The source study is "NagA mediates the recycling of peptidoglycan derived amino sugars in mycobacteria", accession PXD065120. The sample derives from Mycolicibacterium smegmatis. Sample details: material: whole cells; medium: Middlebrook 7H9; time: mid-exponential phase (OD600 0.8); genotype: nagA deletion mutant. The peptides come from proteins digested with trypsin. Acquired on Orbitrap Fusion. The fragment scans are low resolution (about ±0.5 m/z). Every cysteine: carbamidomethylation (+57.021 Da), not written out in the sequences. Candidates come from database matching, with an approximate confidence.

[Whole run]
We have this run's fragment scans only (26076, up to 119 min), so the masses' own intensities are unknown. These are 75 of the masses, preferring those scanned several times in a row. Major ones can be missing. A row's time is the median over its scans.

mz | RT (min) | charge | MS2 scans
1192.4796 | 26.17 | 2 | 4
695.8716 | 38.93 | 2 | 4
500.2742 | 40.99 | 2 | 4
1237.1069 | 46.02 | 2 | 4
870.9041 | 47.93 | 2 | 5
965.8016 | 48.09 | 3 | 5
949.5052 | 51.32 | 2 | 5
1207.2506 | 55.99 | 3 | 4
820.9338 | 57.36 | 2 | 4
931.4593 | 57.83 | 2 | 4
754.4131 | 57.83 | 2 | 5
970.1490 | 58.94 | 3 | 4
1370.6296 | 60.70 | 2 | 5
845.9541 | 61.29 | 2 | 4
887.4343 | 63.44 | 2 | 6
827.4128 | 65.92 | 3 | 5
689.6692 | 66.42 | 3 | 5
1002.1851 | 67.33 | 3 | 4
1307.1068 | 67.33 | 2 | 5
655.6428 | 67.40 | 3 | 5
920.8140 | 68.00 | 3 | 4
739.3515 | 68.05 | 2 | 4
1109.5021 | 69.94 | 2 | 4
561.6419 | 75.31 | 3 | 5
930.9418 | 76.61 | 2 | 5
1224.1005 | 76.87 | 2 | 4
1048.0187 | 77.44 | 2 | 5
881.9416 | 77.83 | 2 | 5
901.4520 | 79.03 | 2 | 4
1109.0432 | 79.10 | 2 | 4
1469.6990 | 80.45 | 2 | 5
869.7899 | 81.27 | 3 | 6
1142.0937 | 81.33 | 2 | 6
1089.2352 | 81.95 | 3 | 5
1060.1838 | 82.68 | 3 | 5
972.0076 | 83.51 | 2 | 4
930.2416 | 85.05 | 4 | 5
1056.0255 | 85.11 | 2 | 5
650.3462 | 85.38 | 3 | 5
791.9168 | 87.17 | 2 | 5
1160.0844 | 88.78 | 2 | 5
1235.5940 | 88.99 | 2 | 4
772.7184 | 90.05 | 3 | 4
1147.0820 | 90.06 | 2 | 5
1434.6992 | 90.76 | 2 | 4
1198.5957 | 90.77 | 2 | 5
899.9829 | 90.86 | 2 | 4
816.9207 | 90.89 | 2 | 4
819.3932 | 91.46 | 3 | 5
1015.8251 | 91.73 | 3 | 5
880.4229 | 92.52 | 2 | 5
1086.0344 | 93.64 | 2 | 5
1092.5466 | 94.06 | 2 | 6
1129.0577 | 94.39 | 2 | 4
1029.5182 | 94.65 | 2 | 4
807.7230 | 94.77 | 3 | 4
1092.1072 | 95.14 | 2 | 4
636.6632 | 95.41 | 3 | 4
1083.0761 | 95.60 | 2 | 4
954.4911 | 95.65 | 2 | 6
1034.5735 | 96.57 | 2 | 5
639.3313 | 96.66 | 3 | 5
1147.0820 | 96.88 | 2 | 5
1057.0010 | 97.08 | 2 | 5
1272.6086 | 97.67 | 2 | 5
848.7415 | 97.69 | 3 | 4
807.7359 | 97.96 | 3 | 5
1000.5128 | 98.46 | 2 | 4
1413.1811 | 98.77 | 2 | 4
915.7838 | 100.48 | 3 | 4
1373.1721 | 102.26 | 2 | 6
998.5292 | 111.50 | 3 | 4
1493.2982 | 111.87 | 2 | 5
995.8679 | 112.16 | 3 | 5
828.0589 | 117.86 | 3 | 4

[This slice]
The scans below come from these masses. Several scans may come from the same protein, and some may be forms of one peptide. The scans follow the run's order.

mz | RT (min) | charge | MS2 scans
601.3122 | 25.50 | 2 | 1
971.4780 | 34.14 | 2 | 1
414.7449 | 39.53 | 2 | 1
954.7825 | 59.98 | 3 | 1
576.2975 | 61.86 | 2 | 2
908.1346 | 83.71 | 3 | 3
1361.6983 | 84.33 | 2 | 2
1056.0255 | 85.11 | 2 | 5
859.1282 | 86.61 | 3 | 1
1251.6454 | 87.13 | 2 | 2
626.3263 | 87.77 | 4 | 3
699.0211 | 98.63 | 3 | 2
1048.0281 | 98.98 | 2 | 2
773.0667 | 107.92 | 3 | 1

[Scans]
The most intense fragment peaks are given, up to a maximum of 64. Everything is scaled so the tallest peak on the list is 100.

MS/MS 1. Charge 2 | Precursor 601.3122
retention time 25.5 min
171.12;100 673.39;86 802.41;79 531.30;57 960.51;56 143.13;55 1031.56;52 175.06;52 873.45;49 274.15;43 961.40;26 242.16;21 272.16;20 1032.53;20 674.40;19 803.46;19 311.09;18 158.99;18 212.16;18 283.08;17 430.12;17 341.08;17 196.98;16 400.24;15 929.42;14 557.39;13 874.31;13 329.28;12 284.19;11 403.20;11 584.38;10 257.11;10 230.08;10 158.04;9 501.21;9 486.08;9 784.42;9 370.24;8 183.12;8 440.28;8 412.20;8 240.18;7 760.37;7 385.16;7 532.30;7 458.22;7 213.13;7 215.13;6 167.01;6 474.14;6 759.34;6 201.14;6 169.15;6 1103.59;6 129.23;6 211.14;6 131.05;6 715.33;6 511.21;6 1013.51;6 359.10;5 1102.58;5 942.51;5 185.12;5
Assignment: VAASAEAAGAEVR
Confidence: high, 99%
Fragment ions: b2 at 171.12 | y7 at 673.39 | y8 at 802.41 | y5 at 531.30 | y10 at 960.51 | a2 at 143.13 | y11 at 1031.56 | y1 at 175.06 | y9 at 873.45 | y2 at 274.15 | y10 isotope at 961.40 | b3 at 242.16 | y11 isotope at 1032.53 | y7 isotope at 674.40 | y8 isotope at 803.46 | b4-H2O at 311.09 | b5 at 400.24 | y9 isotope at 874.31 | b4 at 329.28 | y3 at 403.20 | y6-H2O at 584.38 | y2-NH3 at 257.11 | y1-NH3 at 158.04 | y8-H2O at 784.42 | y3-H2O at 385.16 | y5 isotope at 532.30 | y4 at 474.14 | b6-H2O at 511.21 | y11-H2O at 1013.51 | y12 at 1102.58 | y10-H2O at 942.51

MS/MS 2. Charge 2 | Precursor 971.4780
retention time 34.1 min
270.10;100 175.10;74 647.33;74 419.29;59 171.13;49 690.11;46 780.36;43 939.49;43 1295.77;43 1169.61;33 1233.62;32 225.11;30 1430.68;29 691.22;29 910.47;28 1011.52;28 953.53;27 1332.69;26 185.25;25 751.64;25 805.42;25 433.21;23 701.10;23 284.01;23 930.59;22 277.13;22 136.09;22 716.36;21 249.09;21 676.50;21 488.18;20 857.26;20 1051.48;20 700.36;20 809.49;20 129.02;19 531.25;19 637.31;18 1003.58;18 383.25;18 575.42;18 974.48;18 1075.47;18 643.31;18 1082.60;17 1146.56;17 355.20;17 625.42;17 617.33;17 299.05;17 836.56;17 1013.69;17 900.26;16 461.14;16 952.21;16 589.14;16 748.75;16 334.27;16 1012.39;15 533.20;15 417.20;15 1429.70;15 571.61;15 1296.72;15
Assignment: VAVIYYSATGHGTTM[Oxidation]AQR
Confidence: high, 99%
Fragment ions: b3 at 270.10 | y1 at 175.10 | b2 at 171.13 | y7 at 780.36 | y12 at 1233.62 | Y immonium at 136.09 | b4 at 383.25 | y9 at 974.48 | y10 at 1075.47 | y11 at 1146.56 | a4 at 355.20 | y12 2+ at 617.33

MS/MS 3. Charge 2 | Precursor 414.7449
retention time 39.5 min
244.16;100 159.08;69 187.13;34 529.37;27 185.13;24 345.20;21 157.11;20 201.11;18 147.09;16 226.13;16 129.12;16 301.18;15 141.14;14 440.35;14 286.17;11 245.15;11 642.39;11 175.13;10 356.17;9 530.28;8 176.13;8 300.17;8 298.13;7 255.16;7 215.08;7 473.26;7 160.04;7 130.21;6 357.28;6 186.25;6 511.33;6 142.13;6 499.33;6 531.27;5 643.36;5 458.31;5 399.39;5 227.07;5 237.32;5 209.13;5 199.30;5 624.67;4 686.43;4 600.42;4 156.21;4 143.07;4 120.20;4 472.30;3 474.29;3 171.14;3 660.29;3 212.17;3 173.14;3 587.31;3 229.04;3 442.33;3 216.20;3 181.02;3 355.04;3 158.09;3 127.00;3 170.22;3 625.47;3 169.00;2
Assignment: DALALTPK
Confidence: high, 99%
Fragment ions: y2 at 244.16 | a2 at 159.08 | b2 at 187.13 | y5 at 529.37 | y3 at 345.20 | y1 at 147.09 | y2-H2O at 226.13 | y1-H2O at 129.12 | y4-H2O at 440.35 | y6 at 642.39 | y5 isotope at 530.28 | b3 at 300.17 | y5-H2O at 511.33 | y6 isotope at 643.36 | y4 at 458.31 | b2-H2O at 169.00

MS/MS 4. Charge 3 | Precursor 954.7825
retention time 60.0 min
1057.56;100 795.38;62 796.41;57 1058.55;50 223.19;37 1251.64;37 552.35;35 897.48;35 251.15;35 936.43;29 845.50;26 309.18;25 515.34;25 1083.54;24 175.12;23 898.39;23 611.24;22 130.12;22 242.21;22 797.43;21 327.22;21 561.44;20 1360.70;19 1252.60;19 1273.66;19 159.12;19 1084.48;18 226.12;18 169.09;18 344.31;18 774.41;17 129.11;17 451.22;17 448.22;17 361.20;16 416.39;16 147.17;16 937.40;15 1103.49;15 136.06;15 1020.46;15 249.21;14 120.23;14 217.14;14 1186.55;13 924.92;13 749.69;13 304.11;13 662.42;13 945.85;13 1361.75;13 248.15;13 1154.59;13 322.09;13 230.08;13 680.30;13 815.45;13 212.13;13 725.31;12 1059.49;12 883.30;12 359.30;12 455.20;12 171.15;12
Assignment: HIAETQDPQTFTQNPAWTANYEATK
Confidence: high, 99%
Fragment ions: b7 at 795.38 | y7 at 796.41 | a2 at 223.19 | y11 at 1251.64 | b5 at 552.35 | y8 at 897.48 | b2 at 251.15 | y9 at 1083.54 | y8 isotope at 898.39 | y5 at 611.24 | y1-NH3 at 130.12 | y7 isotope at 797.43 | b10 2+ at 561.44 | y11 isotope at 1252.60 | W immonium at 159.12 | y9 isotope at 1084.48 | b4 2+ at 226.12 | y1-H2O at 129.11 | b4 at 451.22 | y4 at 448.22 | y1 at 147.17 | b10-H2O at 1103.49 | Y immonium at 136.06 | b9 at 1020.46 | F immonium at 120.23 | b13 2+ at 749.69 | b3-H2O at 304.11 | b6-H2O at 662.42 | y2 at 248.15 | y10 at 1154.59 | b3 at 322.09 | b6 at 680.30 | y6 at 725.31

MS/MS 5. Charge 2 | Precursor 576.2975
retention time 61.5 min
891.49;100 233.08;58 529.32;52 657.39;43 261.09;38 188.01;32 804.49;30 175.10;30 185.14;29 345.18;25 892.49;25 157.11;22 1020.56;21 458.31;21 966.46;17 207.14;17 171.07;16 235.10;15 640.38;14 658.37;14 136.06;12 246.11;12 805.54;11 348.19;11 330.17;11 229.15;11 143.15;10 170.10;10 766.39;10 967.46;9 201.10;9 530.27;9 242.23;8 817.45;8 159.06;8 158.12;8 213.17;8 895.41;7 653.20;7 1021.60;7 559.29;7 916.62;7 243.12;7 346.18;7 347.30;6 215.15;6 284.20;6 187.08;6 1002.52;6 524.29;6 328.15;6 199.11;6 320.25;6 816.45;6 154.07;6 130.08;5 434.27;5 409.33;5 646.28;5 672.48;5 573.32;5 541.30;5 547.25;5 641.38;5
Assignment: MESFQALVAR
Confidence: high, 99%
Fragment ions: y8 at 891.49 | a2 at 233.08 | y5 at 529.32 | y6 at 657.39 | b2 at 261.09 | y7 at 804.49 | y1 at 175.10 | y3 at 345.18 | y8 isotope at 892.49 | y1-H2O at 157.11 | y9 at 1020.56 | y4 at 458.31 | y6-NH3 at 640.38 | y6 isotope at 658.37 | y2 at 246.11 | y7 isotope at 805.54 | b3 at 348.19 | b3-H2O at 330.17 | y2-NH3 at 229.15 | y5 isotope at 530.27 | y9 isotope at 1021.60 | y9-H2O at 1002.52 | y3-NH3 at 328.15 | y6-NH3 isotope at 641.38

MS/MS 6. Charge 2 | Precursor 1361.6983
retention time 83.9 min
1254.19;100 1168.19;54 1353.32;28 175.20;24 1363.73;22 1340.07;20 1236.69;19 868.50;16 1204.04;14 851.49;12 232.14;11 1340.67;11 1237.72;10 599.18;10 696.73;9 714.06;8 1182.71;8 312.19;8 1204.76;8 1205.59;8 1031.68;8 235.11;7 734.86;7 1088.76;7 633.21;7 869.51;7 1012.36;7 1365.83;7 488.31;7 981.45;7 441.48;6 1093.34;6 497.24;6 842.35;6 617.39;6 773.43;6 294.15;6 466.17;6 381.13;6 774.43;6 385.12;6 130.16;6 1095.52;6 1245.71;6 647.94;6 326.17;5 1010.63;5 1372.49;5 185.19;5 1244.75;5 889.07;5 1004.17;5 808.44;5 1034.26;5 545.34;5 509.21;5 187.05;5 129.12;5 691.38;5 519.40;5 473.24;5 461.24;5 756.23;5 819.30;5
Assignment: TDGDRVEAGLETLEPSALPPGEVTIR
Confidence: fairly high, 90%
Fragment ions: y1 at 175.20 | y12 at 1236.69 | y8 at 868.50 | y8-NH3 at 851.49 | b13-NH3 at 1340.67 | y12 isotope at 1237.72 | y5-H2O at 599.18 | y8 isotope at 869.51 | y13 at 1365.83 | y4 at 488.31 | y9 at 981.45 | y5 at 617.39 | b7 at 773.43 | b5 at 545.34 | b7-NH3 at 756.23

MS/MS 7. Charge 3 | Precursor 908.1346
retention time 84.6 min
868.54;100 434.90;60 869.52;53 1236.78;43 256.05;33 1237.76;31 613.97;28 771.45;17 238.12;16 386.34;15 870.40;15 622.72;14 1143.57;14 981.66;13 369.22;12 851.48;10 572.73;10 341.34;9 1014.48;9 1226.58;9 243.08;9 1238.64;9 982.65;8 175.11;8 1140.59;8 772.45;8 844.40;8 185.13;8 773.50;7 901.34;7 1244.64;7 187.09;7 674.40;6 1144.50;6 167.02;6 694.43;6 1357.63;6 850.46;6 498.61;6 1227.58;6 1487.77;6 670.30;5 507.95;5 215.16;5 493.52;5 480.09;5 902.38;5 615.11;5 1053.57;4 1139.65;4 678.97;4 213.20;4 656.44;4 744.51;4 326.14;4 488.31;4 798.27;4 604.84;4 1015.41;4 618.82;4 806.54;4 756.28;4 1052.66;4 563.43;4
Same neutral mass as scan 6, at another charge. The peaks in common include that scan's y1, y4, y8, y9 and y12.
Assignment: TDGDRVEAGLETLEPSALPPGEVTIR
Confidence: high, 99%
Fragment ions: y8 at 868.54 | y8 2+ at 434.90 | y8 isotope at 869.52 | y12 at 1236.78 | b3-H2O at 256.05 | y12 isotope at 1237.76 | b12-H2O 2+ at 613.97 | y7 at 771.45 | y7 2+ at 386.34 | b12 2+ at 622.72 | b11 at 1143.57 | y9 at 981.66 | y8-NH3 at 851.48 | b11 2+ at 572.73 | b10 at 1014.48 | b12-H2O at 1226.58 | y9 isotope at 982.65 | y1 at 175.11 | y7 isotope at 772.45 | b8 at 844.40 | b9 at 901.34 | b12 at 1244.64 | y6 at 674.40 | b11 isotope at 1144.50 | b13 at 1357.63 | y8-H2O at 850.46 | b10 2+ at 507.95 | b9 isotope at 902.38 | b21 2+ at 1053.57 | y11 at 1139.65 | y6-H2O at 656.44 | y4 at 488.31 | b10 isotope at 1015.41 | y12 2+ at 618.82 | b7-NH3 at 756.28 | y10 at 1052.66

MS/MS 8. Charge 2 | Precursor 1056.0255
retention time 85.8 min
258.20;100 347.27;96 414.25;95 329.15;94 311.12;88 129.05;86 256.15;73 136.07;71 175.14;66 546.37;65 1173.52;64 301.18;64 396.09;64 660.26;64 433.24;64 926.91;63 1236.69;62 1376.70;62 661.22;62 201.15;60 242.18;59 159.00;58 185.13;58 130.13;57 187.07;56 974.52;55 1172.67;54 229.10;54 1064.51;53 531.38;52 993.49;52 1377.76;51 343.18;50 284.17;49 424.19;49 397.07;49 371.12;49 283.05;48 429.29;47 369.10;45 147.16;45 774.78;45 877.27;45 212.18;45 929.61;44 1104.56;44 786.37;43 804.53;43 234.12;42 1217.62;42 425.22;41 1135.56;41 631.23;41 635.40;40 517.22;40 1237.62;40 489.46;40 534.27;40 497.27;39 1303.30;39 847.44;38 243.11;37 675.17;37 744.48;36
Assignment: EGAAIGTAGFTAAM[Oxidation]SVEAITAR
Confidence: high, 99%
Fragment ions: b3 at 258.20 | y3 at 347.27 | b4 at 329.15 | b4-H2O at 311.12 | y1 at 175.14 | y6 at 660.26 | y12 at 1236.69 | a2 at 159.00 | b2 at 187.07 | y10 at 1064.51 | y5 at 531.38 | y9 at 993.49 | b5-H2O at 424.19 | y11 at 1135.56 | y12 isotope at 1237.62

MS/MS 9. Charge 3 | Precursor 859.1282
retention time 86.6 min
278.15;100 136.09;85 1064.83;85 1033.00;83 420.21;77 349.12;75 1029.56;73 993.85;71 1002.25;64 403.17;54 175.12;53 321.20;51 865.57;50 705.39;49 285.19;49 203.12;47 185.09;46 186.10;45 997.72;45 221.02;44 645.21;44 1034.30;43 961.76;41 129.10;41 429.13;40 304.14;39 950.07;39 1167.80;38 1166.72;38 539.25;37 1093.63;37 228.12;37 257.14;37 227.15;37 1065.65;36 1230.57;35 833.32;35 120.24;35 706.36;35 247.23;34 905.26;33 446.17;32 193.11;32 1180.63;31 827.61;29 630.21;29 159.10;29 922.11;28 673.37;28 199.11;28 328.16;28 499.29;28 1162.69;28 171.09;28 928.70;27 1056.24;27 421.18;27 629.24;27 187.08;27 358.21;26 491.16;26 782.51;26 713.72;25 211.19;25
Assignment: YGGAVAASGLTGGVALHTTVM[Oxidation]PFILR
Confidence: fairly high, 90%
Fragment ions: b3 at 278.15 | Y immonium at 136.09 | y21 2+ at 1064.83 | b4 at 349.12 | y20 2+ at 1029.56 | y19 2+ at 993.85 | y1 at 175.12 | b2 at 221.02 | y18 2+ at 950.07 | y9 at 1093.63 | y10 at 1230.57 | F immonium at 120.24 | a2 at 193.11 | b16 2+ at 673.37 | a6 at 491.16

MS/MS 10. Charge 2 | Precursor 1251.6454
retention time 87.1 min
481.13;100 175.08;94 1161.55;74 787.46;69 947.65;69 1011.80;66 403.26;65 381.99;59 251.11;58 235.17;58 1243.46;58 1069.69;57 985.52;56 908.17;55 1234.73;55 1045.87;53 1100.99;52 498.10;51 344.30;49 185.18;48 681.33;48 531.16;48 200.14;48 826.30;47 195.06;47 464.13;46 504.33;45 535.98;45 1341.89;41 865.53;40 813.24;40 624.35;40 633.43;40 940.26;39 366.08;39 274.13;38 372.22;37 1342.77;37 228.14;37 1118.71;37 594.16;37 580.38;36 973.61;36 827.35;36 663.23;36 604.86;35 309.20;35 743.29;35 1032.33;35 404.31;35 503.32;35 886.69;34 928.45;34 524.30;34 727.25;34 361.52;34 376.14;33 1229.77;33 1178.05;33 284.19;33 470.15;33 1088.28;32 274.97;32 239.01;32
Assignment: HLDDVTHEVDIKDVVGVIDEVR
Confidence: high, 99%
Fragment ions: b4 at 481.13 | y1 at 175.08 | b10 at 1161.55 | y7 at 787.46 | y18 2+ at 1011.80 | y3 at 403.26 | b2 at 251.11 | y9 at 985.52 | b6 at 681.33 | y12 at 1341.89 | b3 at 366.08 | y2 at 274.13 | y12 isotope at 1342.77 | b5 at 580.38 | y8 at 886.69

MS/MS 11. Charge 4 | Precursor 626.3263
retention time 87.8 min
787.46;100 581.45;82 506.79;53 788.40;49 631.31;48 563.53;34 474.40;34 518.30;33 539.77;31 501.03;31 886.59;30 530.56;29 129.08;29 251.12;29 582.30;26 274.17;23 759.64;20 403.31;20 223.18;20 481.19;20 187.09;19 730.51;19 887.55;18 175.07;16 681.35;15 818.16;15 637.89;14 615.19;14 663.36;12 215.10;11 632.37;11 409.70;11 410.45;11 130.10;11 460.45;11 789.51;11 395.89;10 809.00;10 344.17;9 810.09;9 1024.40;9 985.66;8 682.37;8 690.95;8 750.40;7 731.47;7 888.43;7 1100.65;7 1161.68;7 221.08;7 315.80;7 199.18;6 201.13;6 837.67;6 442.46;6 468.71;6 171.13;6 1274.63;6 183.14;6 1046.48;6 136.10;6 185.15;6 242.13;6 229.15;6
The same neutral mass as scan 10, in a different charge state. Recurring here: that scan's b6, b10, y1, y2, y3, y7, y8 and y9.
Assignment: HLDDVTHEVDIKDVVGVIDEVR
Confidence: high, 99%
Fragment ions: y7 at 787.46 | b10 2+ at 581.45 | b13 3+ at 506.79 | y7 isotope at 788.40 | y5 at 631.31 | b8 2+ at 474.40 | y4 at 518.30 | b14 3+ at 539.77 | y8 at 886.59 | b2 at 251.12 | y2 at 274.17 | b13 2+ at 759.64 | y3 at 403.31 | a2 at 223.18 | b4 at 481.19 | y6 at 730.51 | y8 isotope at 887.55 | y1 at 175.07 | b6 at 681.35 | b11 2+ at 637.89 | y11 2+ at 615.19 | b6-H2O at 663.36 | y5 isotope at 632.37 | b7 2+ at 409.70 | b14 2+ at 809.00 | y9 at 985.66 | b6 isotope at 682.37 | b13-H2O 2+ at 750.40 | y6 isotope at 731.47 | y10 at 1100.65 | b10 at 1161.68 | b11 at 1274.63 | b9 at 1046.48

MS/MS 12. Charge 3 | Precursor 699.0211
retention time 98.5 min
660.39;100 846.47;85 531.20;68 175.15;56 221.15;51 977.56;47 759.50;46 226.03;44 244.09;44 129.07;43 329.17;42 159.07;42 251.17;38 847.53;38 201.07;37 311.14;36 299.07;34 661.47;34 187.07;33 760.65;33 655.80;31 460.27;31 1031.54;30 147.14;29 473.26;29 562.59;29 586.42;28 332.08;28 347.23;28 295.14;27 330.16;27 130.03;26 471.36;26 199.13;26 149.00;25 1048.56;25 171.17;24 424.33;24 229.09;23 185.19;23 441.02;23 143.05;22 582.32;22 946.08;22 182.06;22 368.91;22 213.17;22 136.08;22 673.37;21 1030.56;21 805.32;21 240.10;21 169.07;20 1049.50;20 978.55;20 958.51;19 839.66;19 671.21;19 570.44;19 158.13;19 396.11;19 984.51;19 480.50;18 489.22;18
Against scan 8, the neutral mass is about 15.99 Da lighter. The peaks in common include that scan's b2, b4, y1, y3, y5 and y6. Moved by the same mass: that scan's y9 to 977.56, y10 to 1048.56.
Assignment: EGAAIGTAGFTAAMSVEAITAR
Confidence: high, 99%
Fragment ions: y6 at 660.39 | y8 at 846.47 | y5 at 531.20 | y1 at 175.15 | y9 at 977.56 | y7 at 759.50 | b4 at 329.17 | a2 at 159.07 | y8 isotope at 847.53 | b4-H2O at 311.14 | y6 isotope at 661.47 | b2 at 187.07 | y4 at 460.27 | y3 at 347.23 | y10 at 1048.56 | b7-H2O at 582.32 | y20-H2O 2+ at 946.08 | y10-H2O at 1030.56 | b3-H2O at 240.10 | b2-H2O at 169.07 | y10 isotope at 1049.50 | y9 isotope at 978.55 | b11-H2O at 958.51 | b8 at 671.21 | y1-NH3 at 158.13 | b11 2+ or y9 2+ at 489.22

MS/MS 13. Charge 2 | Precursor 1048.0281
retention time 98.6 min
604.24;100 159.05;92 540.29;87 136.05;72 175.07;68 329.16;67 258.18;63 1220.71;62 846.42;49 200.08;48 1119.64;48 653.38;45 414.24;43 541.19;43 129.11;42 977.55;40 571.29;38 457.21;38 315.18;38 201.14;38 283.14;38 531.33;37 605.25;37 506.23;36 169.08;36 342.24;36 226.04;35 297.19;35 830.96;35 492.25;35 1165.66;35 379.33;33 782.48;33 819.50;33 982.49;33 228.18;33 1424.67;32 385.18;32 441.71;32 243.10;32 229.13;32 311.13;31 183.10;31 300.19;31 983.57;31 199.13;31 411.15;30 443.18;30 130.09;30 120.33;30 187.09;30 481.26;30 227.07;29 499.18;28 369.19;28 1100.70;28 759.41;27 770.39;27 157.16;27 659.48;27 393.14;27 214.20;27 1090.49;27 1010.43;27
The same neutral mass as scan 12, in a different charge state and at about the same time. Recurring here: scan 12's b2, b4, y1, y5, y7, y8 and y9.
Assignment: EGAAIGTAGFTAAMSVEAITAR
Confidence: high, 99%
Fragment ions: a2 at 159.05 | y1 at 175.07 | b4 at 329.16 | b3 at 258.18 | y12 at 1220.71 | y8 at 846.42 | y11 at 1119.64 | b8-H2O at 653.38 | a5 at 414.24 | y9 at 977.55 | y5 at 531.33 | b2-H2O at 169.08 | y2-H2O at 228.18 | y14 at 1424.67 | b4-H2O at 311.13 | b2 at 187.09 | b6-H2O at 481.26 | b6 at 499.18 | b13-H2O at 1100.70 | y7 at 759.41 | y1-H2O at 157.16 | a13 at 1090.49

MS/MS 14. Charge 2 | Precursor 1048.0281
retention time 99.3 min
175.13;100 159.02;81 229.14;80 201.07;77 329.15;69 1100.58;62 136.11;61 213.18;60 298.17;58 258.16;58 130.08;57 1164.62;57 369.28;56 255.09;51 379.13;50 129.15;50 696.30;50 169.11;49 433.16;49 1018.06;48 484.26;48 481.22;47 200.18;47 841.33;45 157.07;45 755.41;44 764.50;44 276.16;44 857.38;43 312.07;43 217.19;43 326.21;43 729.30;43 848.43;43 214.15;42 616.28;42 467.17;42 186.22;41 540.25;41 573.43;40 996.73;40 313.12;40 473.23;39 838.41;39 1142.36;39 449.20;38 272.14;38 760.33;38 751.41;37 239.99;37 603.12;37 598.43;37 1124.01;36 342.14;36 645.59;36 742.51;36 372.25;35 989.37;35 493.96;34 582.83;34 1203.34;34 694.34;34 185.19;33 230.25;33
Same precursor as scan 13. The peaks in common include that scan's b3, b4 and y1.
Assignment: EGAAIGTAGFTAAMSVEAITAR
Confidence: low, 60%
Fragment ions: y1 at 175.13 | a2 at 159.02 | b4 at 329.15 | b3 at 258.16 | b2-H2O at 169.11 | b6-H2O at 481.22 | y1-H2O at 157.07 | b10-H2O at 857.38

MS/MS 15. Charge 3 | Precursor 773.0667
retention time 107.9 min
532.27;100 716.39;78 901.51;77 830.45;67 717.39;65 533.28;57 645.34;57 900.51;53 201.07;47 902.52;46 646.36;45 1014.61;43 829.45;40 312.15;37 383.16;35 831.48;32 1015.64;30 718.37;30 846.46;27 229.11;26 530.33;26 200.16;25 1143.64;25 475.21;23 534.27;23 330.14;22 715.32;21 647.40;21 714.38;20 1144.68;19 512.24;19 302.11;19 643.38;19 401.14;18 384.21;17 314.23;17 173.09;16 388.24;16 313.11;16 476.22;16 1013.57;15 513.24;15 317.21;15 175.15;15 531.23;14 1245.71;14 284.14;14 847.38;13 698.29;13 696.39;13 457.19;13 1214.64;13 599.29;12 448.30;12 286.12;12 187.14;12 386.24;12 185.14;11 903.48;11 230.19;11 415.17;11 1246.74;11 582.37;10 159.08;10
Assignment: AQWAAAVDCVGGATLADVLSTLK
Confidence: fairly high, 90%
Fragment ions: b17 2+ at 829.45 | y8 at 846.46 | b2 at 200.16 | y6-NH3 at 643.38 | y7 2+ at 388.24 | y13 at 1245.71 | y8 isotope at 847.38 | b7 at 698.29 | b4 at 457.19 | b6 at 599.29 | y4 at 448.30 | b3 at 386.24 | y13 isotope at 1246.74 | W immonium at 159.08

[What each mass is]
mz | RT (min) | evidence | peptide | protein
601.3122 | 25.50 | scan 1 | VAASAEAAGAEVR | Flavodoxin/nitric oxide synthase (I7FB67)
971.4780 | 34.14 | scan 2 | VAVIYYSATGHGTTM[Oxidation]AQR | Flavodoxin/nitric oxide synthase (I7FB67)
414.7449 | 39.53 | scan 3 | DALALTPK | Alcohol dehydrogenase (A0QU52)
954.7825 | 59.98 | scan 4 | HIAETQDPQTFTQNPAWTANYEATK | Flavodoxin/nitric oxide synthase (I7FB67)
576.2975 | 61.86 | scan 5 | MESFQALVAR | Alcohol dehydrogenase (A0QU52)
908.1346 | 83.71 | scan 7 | TDGDRVEAGLETLEPSALPPGEVTIR | Alcohol dehydrogenase (A0QU52)
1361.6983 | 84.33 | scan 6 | TDGDRVEAGLETLEPSALPPGEVTIR | Alcohol dehydrogenase (A0QU52)
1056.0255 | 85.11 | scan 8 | EGAAIGTAGFTAAM[Oxidation]SVEAITAR | Alcohol dehydrogenase (A0QU52)
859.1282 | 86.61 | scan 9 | YGGAVAASGLTGGVALHTTVM[Oxidation]PFILR | Alcohol dehydrogenase (A0QU52)
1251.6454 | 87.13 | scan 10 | HLDDVTHEVDIKDVVGVIDEVR | Alcohol dehydrogenase (A0QU52)
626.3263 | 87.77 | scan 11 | HLDDVTHEVDIKDVVGVIDEVR | Alcohol dehydrogenase (A0QU52)
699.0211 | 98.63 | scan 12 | EGAAIGTAGFTAAMSVEAITAR | Alcohol dehydrogenase (A0QU52)
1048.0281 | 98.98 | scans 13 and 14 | EGAAIGTAGFTAAMSVEAITAR | Alcohol dehydrogenase (A0QU52)
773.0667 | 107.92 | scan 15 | AQWAAAVDCVGGATLADVLSTLK | Alcohol dehydrogenase (A0QU52)

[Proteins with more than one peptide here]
- Scans 1, 2 and 4: 3 peptides of Flavodoxin/nitric oxide synthase (MSMEI_2315, I7FB67). These scans cover residues 8-38 and 41-65 of its 203 residues.
- Scans 3, 5, 6, 7, 8, 9, 10, 11, 12, 13 and 15: 7 peptides of Alcohol dehydrogenase (MSMEG_2079, A0QU52). These scans cover residues 1-36, 46-53, 122-143, 215-263 and 295-316 of its 332 residues. Scan 14 may belong here too.